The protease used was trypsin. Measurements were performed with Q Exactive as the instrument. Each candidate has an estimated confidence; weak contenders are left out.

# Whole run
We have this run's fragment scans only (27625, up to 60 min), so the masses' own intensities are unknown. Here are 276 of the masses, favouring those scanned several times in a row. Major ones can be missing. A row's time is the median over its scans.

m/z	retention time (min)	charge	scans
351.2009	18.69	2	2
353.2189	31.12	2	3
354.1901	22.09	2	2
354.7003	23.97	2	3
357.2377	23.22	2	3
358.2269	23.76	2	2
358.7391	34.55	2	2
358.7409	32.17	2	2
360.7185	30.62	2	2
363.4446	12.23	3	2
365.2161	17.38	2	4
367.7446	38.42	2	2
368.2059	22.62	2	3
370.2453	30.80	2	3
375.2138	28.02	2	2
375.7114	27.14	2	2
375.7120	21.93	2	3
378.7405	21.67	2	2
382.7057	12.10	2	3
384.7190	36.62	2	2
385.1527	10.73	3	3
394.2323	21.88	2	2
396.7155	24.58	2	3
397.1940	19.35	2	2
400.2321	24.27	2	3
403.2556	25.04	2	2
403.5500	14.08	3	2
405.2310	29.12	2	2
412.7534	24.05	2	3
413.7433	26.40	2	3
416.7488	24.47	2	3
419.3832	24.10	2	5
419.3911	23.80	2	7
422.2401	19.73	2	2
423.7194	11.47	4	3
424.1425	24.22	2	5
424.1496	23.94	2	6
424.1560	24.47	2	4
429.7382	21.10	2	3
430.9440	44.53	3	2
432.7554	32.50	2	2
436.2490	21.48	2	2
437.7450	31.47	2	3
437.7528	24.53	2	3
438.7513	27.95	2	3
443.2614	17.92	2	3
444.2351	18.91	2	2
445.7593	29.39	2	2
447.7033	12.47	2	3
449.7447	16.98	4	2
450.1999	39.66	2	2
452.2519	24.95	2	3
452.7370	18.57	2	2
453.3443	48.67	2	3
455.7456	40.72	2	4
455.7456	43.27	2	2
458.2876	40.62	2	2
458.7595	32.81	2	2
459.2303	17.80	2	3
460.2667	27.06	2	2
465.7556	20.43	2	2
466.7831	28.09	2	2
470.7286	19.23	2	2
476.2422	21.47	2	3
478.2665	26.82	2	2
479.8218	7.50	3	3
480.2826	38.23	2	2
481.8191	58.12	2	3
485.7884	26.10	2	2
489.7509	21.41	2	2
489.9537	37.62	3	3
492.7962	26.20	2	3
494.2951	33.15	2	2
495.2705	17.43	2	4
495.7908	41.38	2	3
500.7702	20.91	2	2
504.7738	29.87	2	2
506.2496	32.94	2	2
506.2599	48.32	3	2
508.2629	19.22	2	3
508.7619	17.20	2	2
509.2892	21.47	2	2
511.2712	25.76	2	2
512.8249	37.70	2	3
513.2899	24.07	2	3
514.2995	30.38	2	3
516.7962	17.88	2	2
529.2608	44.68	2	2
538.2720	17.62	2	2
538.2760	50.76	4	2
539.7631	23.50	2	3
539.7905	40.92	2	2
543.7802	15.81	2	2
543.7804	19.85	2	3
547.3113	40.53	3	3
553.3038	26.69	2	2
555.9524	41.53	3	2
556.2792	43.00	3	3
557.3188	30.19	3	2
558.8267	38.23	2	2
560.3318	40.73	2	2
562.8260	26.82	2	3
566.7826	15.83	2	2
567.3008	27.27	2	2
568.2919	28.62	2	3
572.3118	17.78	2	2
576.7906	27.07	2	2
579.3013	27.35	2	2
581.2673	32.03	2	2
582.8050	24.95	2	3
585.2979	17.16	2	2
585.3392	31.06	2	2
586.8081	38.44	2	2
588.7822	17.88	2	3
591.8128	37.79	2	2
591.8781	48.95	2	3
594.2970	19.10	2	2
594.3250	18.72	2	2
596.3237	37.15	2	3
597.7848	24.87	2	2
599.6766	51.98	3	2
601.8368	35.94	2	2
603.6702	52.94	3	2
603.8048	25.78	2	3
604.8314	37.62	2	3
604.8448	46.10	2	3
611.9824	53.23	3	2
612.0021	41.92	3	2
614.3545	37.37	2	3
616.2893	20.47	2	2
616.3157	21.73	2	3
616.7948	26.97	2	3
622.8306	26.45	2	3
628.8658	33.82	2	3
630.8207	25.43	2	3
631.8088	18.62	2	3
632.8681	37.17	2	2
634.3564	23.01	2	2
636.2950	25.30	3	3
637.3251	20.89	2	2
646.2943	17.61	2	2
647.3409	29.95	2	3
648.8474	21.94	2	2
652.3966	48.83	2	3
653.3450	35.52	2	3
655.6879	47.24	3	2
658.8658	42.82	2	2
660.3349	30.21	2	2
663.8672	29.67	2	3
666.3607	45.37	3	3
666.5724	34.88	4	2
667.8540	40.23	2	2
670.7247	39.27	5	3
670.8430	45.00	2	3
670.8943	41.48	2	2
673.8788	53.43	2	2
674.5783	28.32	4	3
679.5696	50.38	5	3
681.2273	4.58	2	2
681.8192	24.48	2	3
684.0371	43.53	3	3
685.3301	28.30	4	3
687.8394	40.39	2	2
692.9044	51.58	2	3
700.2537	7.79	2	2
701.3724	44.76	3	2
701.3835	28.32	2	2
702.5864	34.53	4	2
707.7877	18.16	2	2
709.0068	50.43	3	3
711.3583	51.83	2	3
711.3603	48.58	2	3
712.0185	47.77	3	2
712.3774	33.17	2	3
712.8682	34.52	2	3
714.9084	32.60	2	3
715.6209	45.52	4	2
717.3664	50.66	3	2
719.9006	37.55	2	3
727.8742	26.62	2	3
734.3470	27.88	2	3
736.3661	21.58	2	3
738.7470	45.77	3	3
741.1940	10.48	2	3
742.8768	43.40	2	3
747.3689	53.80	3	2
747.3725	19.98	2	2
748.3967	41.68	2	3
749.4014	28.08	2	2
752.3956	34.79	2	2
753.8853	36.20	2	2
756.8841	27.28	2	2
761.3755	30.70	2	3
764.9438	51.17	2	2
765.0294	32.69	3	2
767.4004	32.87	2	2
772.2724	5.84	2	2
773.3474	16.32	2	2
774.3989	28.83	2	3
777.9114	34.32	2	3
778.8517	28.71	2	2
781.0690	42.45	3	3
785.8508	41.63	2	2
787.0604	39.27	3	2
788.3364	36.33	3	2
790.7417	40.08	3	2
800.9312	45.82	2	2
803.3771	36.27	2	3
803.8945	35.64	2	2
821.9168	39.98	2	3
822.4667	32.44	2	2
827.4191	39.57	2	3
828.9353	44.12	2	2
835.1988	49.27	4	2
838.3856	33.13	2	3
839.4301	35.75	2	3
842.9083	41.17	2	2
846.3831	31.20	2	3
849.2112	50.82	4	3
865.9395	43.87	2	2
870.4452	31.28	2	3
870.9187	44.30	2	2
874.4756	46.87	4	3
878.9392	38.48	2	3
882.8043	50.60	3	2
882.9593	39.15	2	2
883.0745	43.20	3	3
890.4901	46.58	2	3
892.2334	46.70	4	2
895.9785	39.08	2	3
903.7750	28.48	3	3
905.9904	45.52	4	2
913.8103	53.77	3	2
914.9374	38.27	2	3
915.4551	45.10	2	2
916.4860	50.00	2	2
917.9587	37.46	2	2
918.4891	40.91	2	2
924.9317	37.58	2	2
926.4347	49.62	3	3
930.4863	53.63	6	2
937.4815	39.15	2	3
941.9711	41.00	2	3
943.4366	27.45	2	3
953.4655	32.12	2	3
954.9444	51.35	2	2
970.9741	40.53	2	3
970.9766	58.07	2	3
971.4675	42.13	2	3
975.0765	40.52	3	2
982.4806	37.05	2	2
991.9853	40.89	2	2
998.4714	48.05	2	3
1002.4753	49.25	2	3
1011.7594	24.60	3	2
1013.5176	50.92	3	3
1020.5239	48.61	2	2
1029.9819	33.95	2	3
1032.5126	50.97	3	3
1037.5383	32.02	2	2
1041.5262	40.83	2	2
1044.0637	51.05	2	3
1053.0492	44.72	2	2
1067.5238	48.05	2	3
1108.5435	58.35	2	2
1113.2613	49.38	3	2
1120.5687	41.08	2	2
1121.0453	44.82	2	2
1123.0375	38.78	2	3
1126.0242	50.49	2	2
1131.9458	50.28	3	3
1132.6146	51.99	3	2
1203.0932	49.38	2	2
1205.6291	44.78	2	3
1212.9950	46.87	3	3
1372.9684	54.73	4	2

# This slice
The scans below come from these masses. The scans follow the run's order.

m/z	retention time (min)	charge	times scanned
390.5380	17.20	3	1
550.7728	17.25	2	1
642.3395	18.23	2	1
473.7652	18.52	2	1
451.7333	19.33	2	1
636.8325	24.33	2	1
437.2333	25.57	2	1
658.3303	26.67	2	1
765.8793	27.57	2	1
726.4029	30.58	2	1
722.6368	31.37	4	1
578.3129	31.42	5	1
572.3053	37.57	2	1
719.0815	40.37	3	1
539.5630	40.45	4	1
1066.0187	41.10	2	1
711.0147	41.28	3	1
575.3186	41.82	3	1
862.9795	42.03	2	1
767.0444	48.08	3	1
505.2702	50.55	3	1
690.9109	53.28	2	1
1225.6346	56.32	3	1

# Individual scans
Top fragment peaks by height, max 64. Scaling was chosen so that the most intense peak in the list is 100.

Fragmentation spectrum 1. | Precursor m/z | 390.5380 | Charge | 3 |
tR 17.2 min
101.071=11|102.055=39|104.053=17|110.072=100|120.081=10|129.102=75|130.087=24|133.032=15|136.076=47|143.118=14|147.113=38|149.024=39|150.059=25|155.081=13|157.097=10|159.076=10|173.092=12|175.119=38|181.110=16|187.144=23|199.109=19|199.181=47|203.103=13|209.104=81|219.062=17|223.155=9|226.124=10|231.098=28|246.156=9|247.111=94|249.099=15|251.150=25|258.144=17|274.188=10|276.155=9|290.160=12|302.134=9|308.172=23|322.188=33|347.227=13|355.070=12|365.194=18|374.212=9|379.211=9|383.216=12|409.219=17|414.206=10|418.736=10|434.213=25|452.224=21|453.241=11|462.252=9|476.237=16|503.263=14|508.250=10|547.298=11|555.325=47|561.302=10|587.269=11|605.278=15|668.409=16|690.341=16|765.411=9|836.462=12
Annotated peaks: no ion series assigned
Proposed peptide: no confident match
Seems to contain ions of: HAVGSLEEAEK, 3+, precursor 390.53. Ions: y1 147.113 | b2 209.104 | y2 276.155 | b3 308.172 | b4 365.194 | b5 452.224 | y4 476.237 | y5 605.278

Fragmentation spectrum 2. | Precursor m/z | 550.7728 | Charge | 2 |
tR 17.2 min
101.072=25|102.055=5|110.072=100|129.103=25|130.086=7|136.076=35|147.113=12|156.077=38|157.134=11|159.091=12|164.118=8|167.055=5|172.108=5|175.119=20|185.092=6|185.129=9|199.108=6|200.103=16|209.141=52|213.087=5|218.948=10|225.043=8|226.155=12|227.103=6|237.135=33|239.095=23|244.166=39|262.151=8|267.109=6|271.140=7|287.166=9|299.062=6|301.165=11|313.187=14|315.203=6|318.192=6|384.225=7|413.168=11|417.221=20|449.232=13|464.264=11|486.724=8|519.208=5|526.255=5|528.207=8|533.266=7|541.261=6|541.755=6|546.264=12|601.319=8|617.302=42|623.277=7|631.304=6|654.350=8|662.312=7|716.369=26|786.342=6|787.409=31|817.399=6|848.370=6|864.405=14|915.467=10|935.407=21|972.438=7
Annotated peaks: Imm-H 110.072 | y1-H2O 129.103 | y1-NH3 130.086 | Imm-Y 136.076 | y1 147.113 | a2 209.141 | y2-H2O 226.155 | b2 237.135 | y2 244.166 | y3 315.203 | b3-H2O 318.192 | b6 623.277 | b7 786.342 | y8 864.405
Proposed peptide: HVVDGDYAPK (prob. 0.99)
Likely also present: LAQAVAEGANR, 2+, precursor 550.30. Ions: y1 175.119 | b2 185.129 | b3 313.187 | b4 384.225 | y4 417.221 | y5 546.264 | y6 617.302 | y7 716.369 | y8 787.409 | y9 915.467

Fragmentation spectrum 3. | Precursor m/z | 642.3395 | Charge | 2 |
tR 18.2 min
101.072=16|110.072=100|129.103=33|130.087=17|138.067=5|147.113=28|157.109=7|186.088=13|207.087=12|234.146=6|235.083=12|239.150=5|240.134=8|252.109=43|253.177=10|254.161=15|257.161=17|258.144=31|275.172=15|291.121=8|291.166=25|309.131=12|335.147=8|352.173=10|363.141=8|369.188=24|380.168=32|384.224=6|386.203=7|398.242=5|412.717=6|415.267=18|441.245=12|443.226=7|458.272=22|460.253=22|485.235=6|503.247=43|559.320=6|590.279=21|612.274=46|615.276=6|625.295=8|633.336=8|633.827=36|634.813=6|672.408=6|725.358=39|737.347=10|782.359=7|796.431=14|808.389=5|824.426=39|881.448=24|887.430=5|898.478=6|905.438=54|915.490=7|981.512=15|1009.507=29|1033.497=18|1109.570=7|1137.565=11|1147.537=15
Annotated peaks: Imm-Q 101.072 | y1-H2O 129.103 | y1-NH3 130.087 | y1 147.113 | b2 254.161 | y2-H2O 257.161 | y2-NH3 258.144 | y2 275.172 | b3 369.188 | y3-NH3 386.203 | int IVGQ 398.242 | b8++ 412.717 | y4-NH3 443.226 | y4 460.253 | y5 559.320 | b6 612.274 | precursor-H2O++ 633.336 | precursor-NH3++ 633.827 | y6 672.408 | b7 725.358 | a8 796.431 | b8 824.426 | b9 881.448 | y9 915.490 | a10 981.512 | b10 1009.507 | a11 1109.570 | b11 1137.565
Proposed peptide: RPDAGDIVGQQK (prob. 0.99)
Likely also present: HNGAPAFSPDGSK, 2+, precursor 642.80. Ions: y2 234.146 | b2 252.109 | y3 291.166 | b3 309.131 | b4 380.168 | y5 503.247 | y6 590.279 | y7 737.347 | b8 782.359 | y8 808.389 | y9 905.438 | y11 1033.497 | y12 1147.537

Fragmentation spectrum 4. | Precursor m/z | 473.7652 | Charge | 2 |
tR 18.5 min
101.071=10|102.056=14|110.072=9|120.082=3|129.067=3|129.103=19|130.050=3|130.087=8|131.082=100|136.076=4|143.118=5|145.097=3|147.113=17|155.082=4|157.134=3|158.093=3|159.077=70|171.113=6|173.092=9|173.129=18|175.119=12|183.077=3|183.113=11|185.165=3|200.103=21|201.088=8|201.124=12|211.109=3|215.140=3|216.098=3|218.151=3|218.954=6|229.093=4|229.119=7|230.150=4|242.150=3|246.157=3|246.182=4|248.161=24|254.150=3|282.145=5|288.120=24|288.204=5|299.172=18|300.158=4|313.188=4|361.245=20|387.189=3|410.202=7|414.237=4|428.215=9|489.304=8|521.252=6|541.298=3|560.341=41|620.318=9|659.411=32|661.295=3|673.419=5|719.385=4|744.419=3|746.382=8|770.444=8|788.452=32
Annotated peaks: Imm-Q 101.071 | Imm-E 102.056 | y1-H2O 129.103 | y1-NH3 130.087 | a2 131.082 | int VA-CO 143.118 | y1 147.113 | b2 159.077 | int VA 171.113 | int AE-CO 173.092 | int AE-H2O 183.077 | int AQ 200.103 | int AE 201.088 | int EV-CO 201.124 | int EV-H2O 211.109 | int IT 215.140 | int EV 229.119 | y2-H2O 230.150 | int QI 242.150 | y2 248.161 | int AEV-H2O 282.145 | b3 288.120 | int VAQ 299.172 | int AEV 300.158 | int AQI 313.188 | y3 361.245 | b4 387.189 | int AQIT 414.237 | int EVAQ 428.215 | y4 489.304 | y5 560.341 | y6 659.411 | y7-H2O 770.444 | y7 788.452
Proposed peptide: SAEVAQITK (prob. 0.75); SAEVAQLTK (prob. 0.25)
These differ only by I and L, which have the same mass.

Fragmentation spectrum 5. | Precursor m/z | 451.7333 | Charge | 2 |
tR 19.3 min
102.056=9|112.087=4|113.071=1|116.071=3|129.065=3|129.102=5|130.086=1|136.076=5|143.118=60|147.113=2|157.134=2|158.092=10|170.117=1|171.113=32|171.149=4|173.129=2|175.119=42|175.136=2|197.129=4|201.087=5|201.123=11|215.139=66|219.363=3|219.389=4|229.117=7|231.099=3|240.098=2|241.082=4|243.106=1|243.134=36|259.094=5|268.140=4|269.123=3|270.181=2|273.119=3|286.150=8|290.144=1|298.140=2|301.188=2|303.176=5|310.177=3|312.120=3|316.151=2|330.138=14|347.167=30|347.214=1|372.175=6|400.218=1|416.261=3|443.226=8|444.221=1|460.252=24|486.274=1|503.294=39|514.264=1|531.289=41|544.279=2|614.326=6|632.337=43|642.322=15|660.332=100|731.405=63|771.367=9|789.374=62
Annotated peaks: Imm-E 102.056 | Imm-R-NH3 112.087 | y1-NH3 158.092 | y1 175.119 | int EA 201.087 | a2 215.139 | int EE-CO 231.099 | int EE-H2O 241.082 | b2 243.134 | int EE 259.094 | y2-NH3 273.119 | y2 290.144 | y3-NH3 330.138 | y3 347.167 | b3 372.175 | y4 460.252 | y5-NH3 514.264 | y5 531.289 | y6-H2O 642.322 | y6 660.332 | y7-H2O 771.367 | y7 789.374
Proposed peptide: IEEALGDR (prob. 0.99)
Likely also present: AVVESIQR, 2+, precursor 451.26. Ions: b2 171.113 | b3 270.181 | y2 303.176 | y3 416.261 | y4 503.294 | y5 632.337 | y6 731.405

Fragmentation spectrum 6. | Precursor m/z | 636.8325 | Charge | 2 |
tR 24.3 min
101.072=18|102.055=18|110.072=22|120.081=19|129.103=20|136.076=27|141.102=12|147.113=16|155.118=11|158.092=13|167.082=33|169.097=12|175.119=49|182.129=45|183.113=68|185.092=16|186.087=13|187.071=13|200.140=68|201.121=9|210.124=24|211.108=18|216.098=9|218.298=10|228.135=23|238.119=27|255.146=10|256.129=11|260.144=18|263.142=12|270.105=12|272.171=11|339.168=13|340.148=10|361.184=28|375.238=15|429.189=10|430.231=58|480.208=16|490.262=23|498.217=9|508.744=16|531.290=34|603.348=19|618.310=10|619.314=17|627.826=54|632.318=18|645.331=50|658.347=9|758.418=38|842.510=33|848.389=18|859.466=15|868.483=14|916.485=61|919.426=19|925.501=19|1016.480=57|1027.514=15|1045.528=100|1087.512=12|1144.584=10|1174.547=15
Annotated peaks: a1 101.072 | Imm-E 102.055 | y1-NH3 158.092 | y1 175.119 | int EG 187.071 | a2 200.140 | b2-H2O 210.124 | b2-NH3 211.108 | b2 228.135 | b3-H2O 339.168 | b3-NH3 340.148 | y3 361.184 | b5-NH3 498.217 | y5 531.290 | precursor-H2O++ 627.826 | y6 645.331 | y7 758.418 | y8 859.466 | y9 916.485 | y10-H2O 1027.514 | y10 1045.528
Proposed peptide: QVEGTLNGIGER (prob. 0.65); QVEGTINGLGER (prob. 0.30)
These differ only by I and L, which have the same mass.

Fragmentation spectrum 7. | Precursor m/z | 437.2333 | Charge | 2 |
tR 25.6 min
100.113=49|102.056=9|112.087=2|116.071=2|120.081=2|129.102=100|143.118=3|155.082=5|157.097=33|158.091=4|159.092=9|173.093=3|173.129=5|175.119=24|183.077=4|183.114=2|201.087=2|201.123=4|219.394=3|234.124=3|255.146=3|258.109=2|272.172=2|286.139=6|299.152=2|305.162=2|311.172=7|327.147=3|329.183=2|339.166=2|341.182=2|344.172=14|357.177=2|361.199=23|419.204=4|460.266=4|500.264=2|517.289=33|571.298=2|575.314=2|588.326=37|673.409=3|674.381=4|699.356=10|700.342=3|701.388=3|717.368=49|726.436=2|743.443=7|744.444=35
Annotated peaks: Imm-E 102.056 | Imm-R-NH3 112.087 | a2 129.102 | b2 157.097 | y1-NH3 158.091 | Imm-W 159.092 | int EA-CO 173.093 | y1 175.119 | int EA-H2O 183.077 | int EA 201.087 | int EAG 258.109 | b3 286.139 | a4 329.183 | b4-H2O 339.166 | y2-NH3 344.172 | b4 357.177 | y2 361.199 | y3 460.266 | y4-NH3 500.264 | y4 517.289 | y5-NH3 571.298 | y5 588.326 | y6-NH3 700.342 | y6 717.368
Proposed peptide: GVEAGVWR (prob. 0.99)

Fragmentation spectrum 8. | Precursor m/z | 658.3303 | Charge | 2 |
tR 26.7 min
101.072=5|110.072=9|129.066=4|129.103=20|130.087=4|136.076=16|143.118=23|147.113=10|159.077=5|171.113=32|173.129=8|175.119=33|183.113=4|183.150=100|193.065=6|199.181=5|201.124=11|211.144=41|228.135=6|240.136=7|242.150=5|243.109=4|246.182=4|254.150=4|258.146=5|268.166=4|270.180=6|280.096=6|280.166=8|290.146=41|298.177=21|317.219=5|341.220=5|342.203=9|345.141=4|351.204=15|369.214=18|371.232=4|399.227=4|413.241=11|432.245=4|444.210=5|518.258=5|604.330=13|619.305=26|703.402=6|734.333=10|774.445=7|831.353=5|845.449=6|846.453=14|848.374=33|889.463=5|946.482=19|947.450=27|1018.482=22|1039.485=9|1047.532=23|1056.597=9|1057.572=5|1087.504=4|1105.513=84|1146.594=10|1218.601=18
Annotated peaks: int AV-CO 143.118 | int SA 159.077 | int AV 171.113 | int LS-CO 173.129 | y1 175.119 | int LS-H2O 183.113 | a2 183.150 | int LS 201.124 | b2 211.144 | int SAV-H2O 240.136 | int SAV 258.146 | a3 270.180 | b3-H2O 280.166 | y2 290.146 | b3 298.177 | a4 341.220 | b4-H2O 351.204 | b4 369.214 | int LSAV 371.232 | int NDTL 444.210 | y4 518.258 | y5 619.305 | y6 734.333 | y7-NH3 831.353 | y7 848.374 | y8 947.450 | y9 1018.482 | y10-H2O 1087.504 | y10 1105.513 | y11 1218.601
Proposed peptide: PLSAVNDTLDDR (prob. 0.99)

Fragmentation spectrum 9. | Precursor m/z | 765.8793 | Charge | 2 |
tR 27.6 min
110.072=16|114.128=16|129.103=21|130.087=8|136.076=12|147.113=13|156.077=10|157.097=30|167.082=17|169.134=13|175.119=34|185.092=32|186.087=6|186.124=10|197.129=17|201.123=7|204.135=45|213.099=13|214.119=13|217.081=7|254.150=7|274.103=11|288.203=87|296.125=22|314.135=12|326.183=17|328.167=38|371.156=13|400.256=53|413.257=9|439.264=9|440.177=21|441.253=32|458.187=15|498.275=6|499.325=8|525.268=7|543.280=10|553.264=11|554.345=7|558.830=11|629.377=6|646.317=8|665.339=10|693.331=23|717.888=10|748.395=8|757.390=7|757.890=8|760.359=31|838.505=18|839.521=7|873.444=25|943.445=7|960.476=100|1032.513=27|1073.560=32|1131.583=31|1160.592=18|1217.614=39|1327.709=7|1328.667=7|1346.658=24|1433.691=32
Annotated peaks: a2 157.097 | b2-H2O 167.082 | y1 175.119 | b2 185.092 | int SI 201.123 | int SE 217.081 | int SEG 274.103 | y2 288.203 | b3-H2O 296.125 | b3 314.135 | b4 371.156 | b5-H2O 440.177 | b5 458.187 | b6-H2O 553.264 | y5 646.317 | y6 760.359 | y7 873.444 | y8-NH3 943.445 | y8 960.476 | y9 1073.560 | y10 1160.592 | y11 1217.614 | y12 1346.658 | y13 1433.691
Proposed peptide: PSEGSISLNNEDIR (prob. 0.99)

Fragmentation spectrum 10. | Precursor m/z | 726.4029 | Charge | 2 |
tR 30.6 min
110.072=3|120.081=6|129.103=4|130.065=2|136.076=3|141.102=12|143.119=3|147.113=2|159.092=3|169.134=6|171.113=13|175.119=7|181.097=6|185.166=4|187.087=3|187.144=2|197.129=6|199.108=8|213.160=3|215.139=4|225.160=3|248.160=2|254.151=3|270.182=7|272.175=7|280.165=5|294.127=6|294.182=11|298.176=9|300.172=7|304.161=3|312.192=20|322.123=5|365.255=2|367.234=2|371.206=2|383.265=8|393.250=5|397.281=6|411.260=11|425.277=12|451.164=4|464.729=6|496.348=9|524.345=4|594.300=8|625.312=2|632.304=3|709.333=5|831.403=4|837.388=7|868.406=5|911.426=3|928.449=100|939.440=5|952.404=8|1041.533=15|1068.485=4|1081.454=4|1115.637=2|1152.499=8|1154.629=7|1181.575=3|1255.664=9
Annotated peaks: a2 169.134 | int PT-CO 171.113 | y1 175.119 | int PT-H2O 181.097 | int TL-CO 187.144 | b2 197.129 | int PT 199.108 | int TL 215.139 | a3 270.182 | b3-H2O 280.165 | int PTL-H2O 294.182 | b3 298.176 | y2 304.161 | int PTL 312.192 | a4 383.265 | b4-H2O 393.250 | b4 411.260 | int PTLL 425.277 | y8++ 464.729 | a5 496.348 | b5 524.345 | y5 632.304 | y7 831.403 | y8-NH3 911.426 | y8 928.449 | y9 1041.533 | y10 1154.629 | y11 1255.664
Proposed peptide: VPTLLPAQAQEER (prob. 0.90)

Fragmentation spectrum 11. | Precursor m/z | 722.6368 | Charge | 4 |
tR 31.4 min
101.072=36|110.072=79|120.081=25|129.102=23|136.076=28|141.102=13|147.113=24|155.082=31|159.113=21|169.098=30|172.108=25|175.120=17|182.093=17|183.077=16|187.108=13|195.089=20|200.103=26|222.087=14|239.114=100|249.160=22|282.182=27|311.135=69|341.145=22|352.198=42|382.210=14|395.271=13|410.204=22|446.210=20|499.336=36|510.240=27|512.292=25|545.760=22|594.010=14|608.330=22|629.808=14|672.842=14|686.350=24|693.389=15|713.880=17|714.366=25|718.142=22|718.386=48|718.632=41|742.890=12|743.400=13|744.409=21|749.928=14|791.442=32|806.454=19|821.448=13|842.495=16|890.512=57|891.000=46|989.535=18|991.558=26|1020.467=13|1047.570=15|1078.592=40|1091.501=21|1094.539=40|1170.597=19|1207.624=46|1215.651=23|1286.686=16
Annotated peaks: a1 101.072 | Imm-H 110.072 | y1-H2O 129.102 | Imm-Y 136.076 | int AP-CO 141.102 | y1 147.113 | int AP 169.098 | a2 172.108 | b2-H2O 182.093 | b2-NH3 183.077 | b2 200.103 | int PAL 282.182 | b3-NH3 311.135 | b4-NH3 410.204 | b8-H2O++ 446.210 | y4 499.336 | b9-H2O++ 510.240 | b10-H2O++ 545.760 | y16+++ 594.010 | y10++ 608.330 | b12-H2O++ 629.808 | b13-H2O++ 686.350 | y12++ 693.389 | precursor-H2O++++ 718.142 | precursor-NH3++++ 718.386 | precursor-NH3++++ isotope 718.632 | b14-H2O++ 742.890 | y20+++ 744.409 | y13++ 749.928 | y6 791.442 | y7 890.512 | y8 991.558 | b9-NH3 1020.467 | y19++ 1047.570 | y9 1078.592 | b10-NH3 1091.501 | y10 1215.651 | y11 1286.686
Proposed peptide: QAQVVMHDQAPALIVAHSTVYEPVRK (prob. 0.99)

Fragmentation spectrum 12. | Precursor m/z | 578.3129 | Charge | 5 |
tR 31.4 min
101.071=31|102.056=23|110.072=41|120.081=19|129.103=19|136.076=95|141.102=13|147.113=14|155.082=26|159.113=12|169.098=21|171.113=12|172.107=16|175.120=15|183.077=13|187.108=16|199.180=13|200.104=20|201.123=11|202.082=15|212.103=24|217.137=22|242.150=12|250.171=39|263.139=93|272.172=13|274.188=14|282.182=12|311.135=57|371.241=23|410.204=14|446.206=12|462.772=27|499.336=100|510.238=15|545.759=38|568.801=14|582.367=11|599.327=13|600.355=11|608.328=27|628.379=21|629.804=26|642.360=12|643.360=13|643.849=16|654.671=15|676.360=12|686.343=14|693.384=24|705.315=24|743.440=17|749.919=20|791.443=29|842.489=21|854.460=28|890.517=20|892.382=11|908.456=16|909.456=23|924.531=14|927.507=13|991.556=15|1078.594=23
The same neutral mass as scan 11, in a different charge state and at about the same time. The peaks in common include that scan's y4, y6, y7, y8, y9, y10++, y12++ and y13++.
Annotated peaks: a1 101.071 | Imm-E 102.056 | Imm-H 110.072 | y1-H2O 129.103 | Imm-Y 136.076 | int AP-CO 141.102 | y1 147.113 | int AP 169.098 | int VA 171.113 | a2 172.107 | b2-NH3 183.077 | b2 200.104 | int TV 201.123 | y4++ 250.171 | int VY 263.139 | int PAL 282.182 | b3-NH3 311.135 | b4-NH3 410.204 | y4 499.336 | b9-H2O++ 510.238 | b10-H2O++ 545.759 | y10-H2O++ 599.327 | y10++ 608.328 | y5 628.379 | b12-H2O++ 629.804 | y11++ 643.849 | b13-H2O++ 686.343 | y12++ 693.384 | y13++ 749.919 | y6 791.443 | y7 890.517 | y8 991.556 | y9 1078.594
Proposed peptide: QAQVVMHDQAPALIVAHSTVYEPVRK (prob. 0.90)

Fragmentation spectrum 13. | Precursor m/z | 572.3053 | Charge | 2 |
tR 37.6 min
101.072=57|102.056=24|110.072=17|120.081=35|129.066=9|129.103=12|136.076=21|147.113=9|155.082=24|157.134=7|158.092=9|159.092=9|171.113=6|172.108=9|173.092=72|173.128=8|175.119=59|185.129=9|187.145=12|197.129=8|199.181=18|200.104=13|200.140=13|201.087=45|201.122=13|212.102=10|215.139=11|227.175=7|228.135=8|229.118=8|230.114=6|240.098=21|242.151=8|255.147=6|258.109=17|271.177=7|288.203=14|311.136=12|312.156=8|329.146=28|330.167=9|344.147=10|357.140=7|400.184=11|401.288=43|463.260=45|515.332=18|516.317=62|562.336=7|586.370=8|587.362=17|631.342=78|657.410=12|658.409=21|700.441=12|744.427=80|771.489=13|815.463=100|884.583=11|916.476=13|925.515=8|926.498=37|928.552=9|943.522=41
Annotated peaks: Imm-Q 101.072 | Imm-E 102.056 | int AL-CO 157.134 | y1-NH3 158.092 | int QA-CO 172.108 | a2 173.092 | y1 175.119 | int AL 185.129 | int LL-CO 199.181 | int QA 200.104 | b2 201.087 | int LD-CO 201.122 | int LL 227.175 | int LD 229.118 | int EQ-CO 230.114 | int EQ-H2O 240.098 | int EQ 258.109 | y2-NH3 271.177 | y2 288.203 | b3-H2O 311.136 | b3 329.146 | int LDD 344.147 | b4 400.184 | y3 401.288 | y8-H2O++ 463.260 | y4 516.317 | y5 631.342 | y6 744.427 | y7 815.463 | y8-H2O 925.515 | y8-NH3 926.498 | y8 943.522
Proposed peptide: AEQALDDLLR (prob. 0.99)

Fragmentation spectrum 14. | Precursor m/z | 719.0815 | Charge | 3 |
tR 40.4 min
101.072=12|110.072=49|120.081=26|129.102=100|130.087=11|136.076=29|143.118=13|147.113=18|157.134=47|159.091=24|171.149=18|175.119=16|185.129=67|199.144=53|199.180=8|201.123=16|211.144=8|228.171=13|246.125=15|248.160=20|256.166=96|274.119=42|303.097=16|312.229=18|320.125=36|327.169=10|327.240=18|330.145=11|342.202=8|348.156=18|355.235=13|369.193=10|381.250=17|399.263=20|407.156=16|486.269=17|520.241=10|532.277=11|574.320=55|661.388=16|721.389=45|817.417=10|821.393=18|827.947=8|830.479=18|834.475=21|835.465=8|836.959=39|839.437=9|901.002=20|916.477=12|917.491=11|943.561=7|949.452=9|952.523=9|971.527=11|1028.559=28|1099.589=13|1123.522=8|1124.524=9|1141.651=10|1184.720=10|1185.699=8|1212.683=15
Annotated peaks: Imm-Q 101.072 | Imm-H 110.072 | Imm-F 120.081 | y1-H2O 129.102 | y1-NH3 130.087 | Imm-Y 136.076 | y1 147.113 | a2 157.134 | b2 185.129 | a3 228.171 | y2 248.160 | b3 256.166 | int PTQ 327.169 | a4 327.240 | int PSY-H2O 330.145 | int PSY 348.156 | b4 355.235 | y8++ 486.269 | int PSYIA 532.277 | y5 574.320 | b13++ 661.388 | y6 721.389 | y15-H2O++ 827.947 | b8 830.479 | y7 834.475 | y15++ 836.959 | y16++ 901.002 | b9 943.561 | y8 971.527 | y9 1028.559 | y10 1141.651 | b12 1184.720 | y11 1212.683
Proposed peptide: ALAVKPSYIALGHIFPTQTK (prob. 0.90); AIAVKPSYIALGHIFPTQTK (prob. 0.05)
These differ only by I and L, which have the same mass.

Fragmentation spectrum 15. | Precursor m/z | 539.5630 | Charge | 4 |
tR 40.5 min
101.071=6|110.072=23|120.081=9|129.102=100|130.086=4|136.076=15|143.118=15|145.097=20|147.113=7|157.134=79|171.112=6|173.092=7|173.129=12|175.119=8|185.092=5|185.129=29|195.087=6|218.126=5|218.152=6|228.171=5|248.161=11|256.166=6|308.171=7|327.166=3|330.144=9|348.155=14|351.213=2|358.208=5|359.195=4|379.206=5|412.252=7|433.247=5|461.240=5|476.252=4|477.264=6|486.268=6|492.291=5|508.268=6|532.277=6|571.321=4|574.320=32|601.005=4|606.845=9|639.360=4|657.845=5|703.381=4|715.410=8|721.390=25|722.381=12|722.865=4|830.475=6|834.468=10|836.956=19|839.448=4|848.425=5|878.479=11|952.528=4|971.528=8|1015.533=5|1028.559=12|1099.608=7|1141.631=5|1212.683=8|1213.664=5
Same neutral mass as scan 14, at another charge and at about the same time. The peaks in common include that scan's y6, y7, y8, y8++, y9, y10, y11 and y15++.
Annotated peaks: Imm-Q 101.071 | Imm-H 110.072 | Imm-F 120.081 | y1-H2O 129.102 | y1-NH3 130.086 | Imm-Y 136.076 | int AV-CO 143.118 | y1 147.113 | a2 157.134 | int AV 171.112 | int PS 185.092 | b2 185.129 | int GH 195.087 | a3 228.171 | y2 248.161 | b3 256.166 | int LGH 308.171 | int PTQ 327.166 | int PSY-H2O 330.144 | int PSY 348.155 | y3-H2O 358.208 | y3-NH3 359.195 | int ALGH 379.206 | int VKPS 412.252 | int PSYI 461.240 | int KPSY 476.252 | y4 477.264 | y8++ 486.268 | int PSYIA 532.277 | y10++ 571.321 | y5 574.320 | y16+++ 601.005 | y11++ 606.845 | y6-H2O 703.381 | y6 721.390 | b8 830.475 | y7 834.468 | y15++ 836.956 | y8 971.528 | y9 1028.559 | y10 1141.631 | y11 1212.683
Proposed peptide: ALAVKPSYIALGHIFPTQTK (prob. 0.90); AIAVKPSYIALGHIFPTQTK (prob. 0.05)
These differ only by I and L, which have the same mass.

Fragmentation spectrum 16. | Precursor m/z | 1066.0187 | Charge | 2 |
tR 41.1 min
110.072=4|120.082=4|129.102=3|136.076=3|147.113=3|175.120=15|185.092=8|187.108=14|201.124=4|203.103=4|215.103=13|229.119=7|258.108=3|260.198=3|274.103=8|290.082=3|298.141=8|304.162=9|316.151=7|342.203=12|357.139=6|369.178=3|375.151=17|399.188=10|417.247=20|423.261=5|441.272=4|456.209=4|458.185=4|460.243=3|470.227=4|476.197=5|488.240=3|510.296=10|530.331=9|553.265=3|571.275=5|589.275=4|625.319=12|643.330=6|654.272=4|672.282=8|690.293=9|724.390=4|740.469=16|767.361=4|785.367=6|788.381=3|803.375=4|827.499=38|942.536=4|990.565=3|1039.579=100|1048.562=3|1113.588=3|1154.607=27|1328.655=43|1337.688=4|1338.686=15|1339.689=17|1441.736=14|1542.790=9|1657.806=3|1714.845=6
Annotated peaks: y1 175.120 | int SP 185.092 | a2 187.108 | int VT 201.124 | int TT 203.103 | b2 215.103 | int TGD 274.103 | int C[Propionamide]D 290.082 | b3-H2O 298.141 | y2 304.162 | b3 316.151 | int TTGD 375.151 | b4-H2O 399.188 | y3 417.247 | b5-H2O 456.209 | y4 530.331 | b7-H2O 672.282 | b7 690.293 | y6 740.469 | b8-H2O 785.367 | b8 803.375 | y7 827.499 | y9 1039.579 | y10 1154.607 | y11 1328.655 | y12 1441.736 | y13 1542.790 | y14 1657.806 | y15 1714.845
Proposed peptide: DVTTGDTLC[Propionamide]DPDSPIILER (prob. 0.99)

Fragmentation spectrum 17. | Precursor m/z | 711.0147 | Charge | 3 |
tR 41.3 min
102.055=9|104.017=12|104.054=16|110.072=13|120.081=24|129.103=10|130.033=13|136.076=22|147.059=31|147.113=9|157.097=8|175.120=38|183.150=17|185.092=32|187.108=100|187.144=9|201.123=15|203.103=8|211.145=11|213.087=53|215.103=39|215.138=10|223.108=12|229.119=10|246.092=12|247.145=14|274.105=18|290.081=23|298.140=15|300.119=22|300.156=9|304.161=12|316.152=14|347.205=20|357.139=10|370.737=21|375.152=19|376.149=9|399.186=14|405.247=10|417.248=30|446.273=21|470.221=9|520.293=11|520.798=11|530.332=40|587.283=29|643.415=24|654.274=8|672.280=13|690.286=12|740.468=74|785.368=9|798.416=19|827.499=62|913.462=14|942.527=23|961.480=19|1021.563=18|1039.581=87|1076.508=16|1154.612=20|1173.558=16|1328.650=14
Same neutral mass as scan 16, at another charge and at about the same time. Shared peaks include scan 16's y2, y3, y4, y6, y7, y9, y10 and y11.
Annotated peaks: Imm-E 102.055 | int SP-CO 157.097 | y1 175.120 | int PI-CO 183.150 | int SP 185.092 | a2 187.108 | int TL-CO 187.144 | int VT 201.123 | int TT 203.103 | int PI 211.145 | int DP 213.087 | b2 215.103 | int TL 215.138 | int TGD 274.105 | int C[Propionamide]D 290.081 | b3-H2O 298.140 | int PDS 300.119 | y2 304.161 | b3 316.152 | y6++ 370.737 | int TTGD 375.152 | b4-H2O 399.186 | y7-H2O++ 405.247 | y3 417.248 | y9++ 520.293 | y9++ isotope 520.798 | y4 530.332 | y5 643.415 | b7-H2O 672.280 | y6 740.468 | b8-H2O 785.368 | y7 827.499 | y8 942.527 | y9-H2O 1021.563 | y9 1039.581 | y10 1154.612 | y11 1328.650
Proposed peptide: DVTTGDTLC[Propionamide]DPDSPIILER (prob. 0.99)

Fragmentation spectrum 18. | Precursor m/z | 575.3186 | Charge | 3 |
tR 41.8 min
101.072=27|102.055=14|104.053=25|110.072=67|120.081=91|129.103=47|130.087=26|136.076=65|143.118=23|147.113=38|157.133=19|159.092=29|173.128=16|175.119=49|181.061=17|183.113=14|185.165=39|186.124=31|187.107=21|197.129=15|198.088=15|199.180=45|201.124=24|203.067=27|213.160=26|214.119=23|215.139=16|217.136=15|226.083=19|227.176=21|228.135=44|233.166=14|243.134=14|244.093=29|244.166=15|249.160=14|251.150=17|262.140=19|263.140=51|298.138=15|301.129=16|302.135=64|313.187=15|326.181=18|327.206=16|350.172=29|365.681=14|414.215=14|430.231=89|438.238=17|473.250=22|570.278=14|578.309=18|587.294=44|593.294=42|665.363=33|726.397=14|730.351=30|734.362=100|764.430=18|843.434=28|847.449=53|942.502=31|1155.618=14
Annotated peaks: a1 101.072 | Imm-H 110.072 | y1-H2O 129.103 | y1-NH3 130.087 | Imm-Y 136.076 | y1 147.113 | b2-H2O 226.083 | b2 244.093 | y2 262.140 | int NVV 313.187 | y6++ 365.681 | int IHY 414.215 | y4 430.231 | b4-H2O 438.238 | y10++ 578.309 | y5 593.294 | b6-H2O 665.363 | y6 730.351 | b7-H2O 764.430 | y7 843.434 | y8 942.502 | y10 1155.618
Proposed peptide: QDVLINVVIHYPADK (prob. 0.99)

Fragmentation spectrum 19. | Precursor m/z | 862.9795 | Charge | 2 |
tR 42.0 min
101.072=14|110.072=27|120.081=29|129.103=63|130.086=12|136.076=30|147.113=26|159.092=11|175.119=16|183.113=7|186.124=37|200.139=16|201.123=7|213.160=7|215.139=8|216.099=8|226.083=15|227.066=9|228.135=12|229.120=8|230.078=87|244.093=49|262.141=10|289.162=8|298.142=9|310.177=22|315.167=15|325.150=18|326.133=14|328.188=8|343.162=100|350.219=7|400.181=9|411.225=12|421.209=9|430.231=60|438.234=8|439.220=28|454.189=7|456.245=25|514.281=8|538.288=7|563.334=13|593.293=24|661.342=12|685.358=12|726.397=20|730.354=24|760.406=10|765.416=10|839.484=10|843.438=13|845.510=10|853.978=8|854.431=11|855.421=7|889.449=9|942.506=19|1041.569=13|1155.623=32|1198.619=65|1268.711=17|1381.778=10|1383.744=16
Annotated peaks: a1 101.072 | Imm-H 110.072 | y1-H2O 129.103 | y1-NH3 130.086 | Imm-Y 136.076 | y1 147.113 | int IN-CO 200.139 | int VL 213.160 | a2 216.099 | b2-H2O 226.083 | b2-NH3 227.066 | int IN 228.135 | b2 244.093 | y2 262.141 | a3 315.167 | b3-H2O 325.150 | b3-NH3 326.133 | int DVL 328.188 | b3 343.162 | int VIH 350.219 | y4 430.231 | b4-H2O 438.234 | b4-NH3 439.220 | b4 456.245 | y5 593.293 | y6 730.354 | b7-NH3 765.416 | y7 843.438 | y8 942.506 | y9 1041.569 | y10 1155.623 | y11 1268.711 | y12 1381.778
Proposed peptide: QDVLINVVIHYPADK as its M+1 isotope (prob. 0.99)

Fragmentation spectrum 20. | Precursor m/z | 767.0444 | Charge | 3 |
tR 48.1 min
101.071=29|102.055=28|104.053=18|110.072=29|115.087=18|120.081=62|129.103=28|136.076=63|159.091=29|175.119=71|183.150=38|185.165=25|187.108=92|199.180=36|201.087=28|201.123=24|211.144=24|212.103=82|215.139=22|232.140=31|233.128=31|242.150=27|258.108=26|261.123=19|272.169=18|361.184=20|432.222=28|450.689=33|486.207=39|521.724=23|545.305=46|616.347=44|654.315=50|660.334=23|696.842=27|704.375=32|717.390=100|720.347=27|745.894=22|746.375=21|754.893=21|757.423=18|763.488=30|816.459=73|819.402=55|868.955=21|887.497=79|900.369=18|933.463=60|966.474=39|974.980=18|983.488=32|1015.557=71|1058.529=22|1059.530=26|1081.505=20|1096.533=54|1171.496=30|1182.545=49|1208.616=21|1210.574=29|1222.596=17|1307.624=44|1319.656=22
Annotated peaks: a1 101.071 | Imm-E 102.055 | y1 175.119 | y2 232.140 | b2 258.108 | y3 361.184 | y4 432.222 | y5 545.305 | y6 616.347 | y7 717.390 | y8 816.459 | y9 887.497 | b7 900.369 | y10 1015.557 | b10 1171.496
Proposed peptide: QEQQEQEAAEIQAVTAIAEGR (prob. 0.99)

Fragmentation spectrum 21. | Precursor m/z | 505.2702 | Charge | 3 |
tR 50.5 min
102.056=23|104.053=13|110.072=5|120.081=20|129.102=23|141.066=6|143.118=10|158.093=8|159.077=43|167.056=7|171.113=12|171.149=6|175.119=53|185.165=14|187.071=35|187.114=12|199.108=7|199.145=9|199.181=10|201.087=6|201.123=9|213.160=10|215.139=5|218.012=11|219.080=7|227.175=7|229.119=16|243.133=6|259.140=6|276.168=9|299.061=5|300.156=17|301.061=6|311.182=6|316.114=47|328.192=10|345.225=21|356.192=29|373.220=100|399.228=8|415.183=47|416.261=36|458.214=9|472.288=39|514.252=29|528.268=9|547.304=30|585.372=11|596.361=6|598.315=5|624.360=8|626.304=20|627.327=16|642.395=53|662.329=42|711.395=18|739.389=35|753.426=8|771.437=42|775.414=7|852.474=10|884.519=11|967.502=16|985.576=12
Annotated peaks: Imm-M 104.053 | y1-NH3 158.093 | y1 175.119 | y3 345.225 | y4 416.261 | b3 458.214 | y5 547.304 | a5 598.315 | b5 626.304 | y6 662.329 | a6 711.395 | b6 739.389 | y7 775.414 | b7 852.474 | b8 967.502
Proposed peptide: DWRPALLDMAGLR (prob. 0.99)
Likely also present: DAEVVLIEGLVPTR, 3+, precursor 504.29. Ions: b2 187.071 | y2 276.168 | b3 316.114 | y3 373.220 | b4 415.183 | y4 472.288 | b5 514.252 | y5 585.372 | y6 642.395 | y7 771.437 | y8 884.519

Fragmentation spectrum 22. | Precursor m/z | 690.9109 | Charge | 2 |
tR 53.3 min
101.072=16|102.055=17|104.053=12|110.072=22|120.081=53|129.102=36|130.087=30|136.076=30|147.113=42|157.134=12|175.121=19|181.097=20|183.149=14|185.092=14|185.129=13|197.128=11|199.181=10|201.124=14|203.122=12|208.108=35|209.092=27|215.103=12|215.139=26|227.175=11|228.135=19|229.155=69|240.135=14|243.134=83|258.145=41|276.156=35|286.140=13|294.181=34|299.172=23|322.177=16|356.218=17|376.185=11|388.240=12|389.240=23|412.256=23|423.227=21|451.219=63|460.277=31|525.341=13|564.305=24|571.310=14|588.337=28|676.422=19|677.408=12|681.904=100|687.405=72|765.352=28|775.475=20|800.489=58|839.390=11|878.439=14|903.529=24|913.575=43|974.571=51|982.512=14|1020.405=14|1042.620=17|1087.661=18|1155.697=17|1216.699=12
Annotated peaks: a1 101.072 | Imm-E 102.055 | y1-H2O 129.102 | y1-NH3 130.087 | y1 147.113 | int AI-CO 157.134 | int AI 185.129 | int LI-CO 199.181 | b2-H2O 208.108 | b2-NH3 209.092 | int LE-CO 215.139 | int LI 227.175 | int VQ 228.135 | int LE 243.134 | y2-H2O 258.145 | y2 276.156 | int VQA 299.172 | b3-NH3 322.177 | int LEL 356.218 | y3 389.240 | int IVQA 412.256 | b4-NH3 451.219 | y4 460.277 | b5-NH3 564.305 | y5-NH3 571.310 | y5 588.337 | precursor-H2O++ 681.904 | y6 687.405 | b7-H2O 775.475 | y7 800.489 | b8-H2O 903.529 | y8 913.575 | b9-H2O 974.571 | y9 1042.620 | b10-H2O 1087.661 | y10 1155.697 | b11-H2O 1216.699
Proposed peptide: QPLELIVQAIEK (prob. 0.99)

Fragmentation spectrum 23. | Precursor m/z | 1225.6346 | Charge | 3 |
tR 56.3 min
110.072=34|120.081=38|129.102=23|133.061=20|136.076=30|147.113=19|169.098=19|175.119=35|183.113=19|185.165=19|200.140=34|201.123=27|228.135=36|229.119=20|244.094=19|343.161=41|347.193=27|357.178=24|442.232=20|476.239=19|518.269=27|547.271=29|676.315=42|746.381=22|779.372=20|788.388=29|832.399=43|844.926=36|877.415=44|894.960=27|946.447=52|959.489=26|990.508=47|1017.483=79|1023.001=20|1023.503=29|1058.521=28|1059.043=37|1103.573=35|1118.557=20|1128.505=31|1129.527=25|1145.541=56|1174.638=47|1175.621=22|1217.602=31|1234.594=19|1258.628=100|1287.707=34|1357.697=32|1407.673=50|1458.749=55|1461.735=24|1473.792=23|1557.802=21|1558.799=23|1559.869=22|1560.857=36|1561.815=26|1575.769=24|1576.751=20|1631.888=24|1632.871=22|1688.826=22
Annotated peaks: Imm-H 110.072 | Imm-F 120.081 | y1-H2O 129.102 | Imm-Y 136.076 | y1 147.113 | int PA 169.098 | int VT-H2O 183.113 | int VT 201.123 | int VE 229.119 | y3 347.193 | int VEQ 357.178 | y4 476.239 | y5 547.271 | y6 676.315 | b15-H2O++ 779.372 | b15++ 788.388 | y8 832.399 | b16++ 844.926 | y9 946.447 | y10 1017.483 | b19++ 1023.001 | b19++ isotope 1023.503 | b20++ 1058.521 | y11-NH3 1128.505 | y11 1145.541 | y12 1258.628 | y13 1357.697 | b13 1407.673 | y14 1458.749 | y28++ 1461.735 | y15 1557.802 | y15 isotope 1558.799 | b15 1575.769 | b16 1688.826
Proposed peptide: LGFGVYNVHTGFDPALVEQAVTVLQANGVEAEAEK as its M+2 isotope (prob. 0.98)

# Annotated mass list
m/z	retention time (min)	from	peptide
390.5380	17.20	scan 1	no label
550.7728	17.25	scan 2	HVVDGDYAPK
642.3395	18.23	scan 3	RPDAGDIVGQQK
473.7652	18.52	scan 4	SAEVAQITK (I or L uncertain)
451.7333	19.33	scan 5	IEEALGDR
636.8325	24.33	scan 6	QVEGTLNGIGER (I or L uncertain)
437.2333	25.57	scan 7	GVEAGVWR
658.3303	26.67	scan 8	PLSAVNDTLDDR
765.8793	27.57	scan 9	PSEGSISLNNEDIR
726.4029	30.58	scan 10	VPTLLPAQAQEER
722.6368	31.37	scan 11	QAQVVMHDQAPALIVAHSTVYEPVRK
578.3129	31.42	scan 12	QAQVVMHDQAPALIVAHSTVYEPVRK
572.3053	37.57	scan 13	AEQALDDLLR
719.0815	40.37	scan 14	ALAVKPSYIALGHIFPTQTK
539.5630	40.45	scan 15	ALAVKPSYIALGHIFPTQTK
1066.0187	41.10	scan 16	DVTTGDTLC[Propionamide]DPDSPIILER
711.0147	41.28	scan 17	DVTTGDTLC[Propionamide]DPDSPIILER
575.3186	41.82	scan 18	QDVLINVVIHYPADK
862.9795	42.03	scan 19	QDVLINVVIHYPADK as its M+1 isotope
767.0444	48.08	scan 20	QEQQEQEAAEIQAVTAIAEGR
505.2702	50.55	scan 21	DWRPALLDMAGLR
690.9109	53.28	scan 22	QPLELIVQAIEK
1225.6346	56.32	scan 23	LGFGVYNVHTGFDPALVEQAVTVLQANGVEAEAEK as its M+2 isotope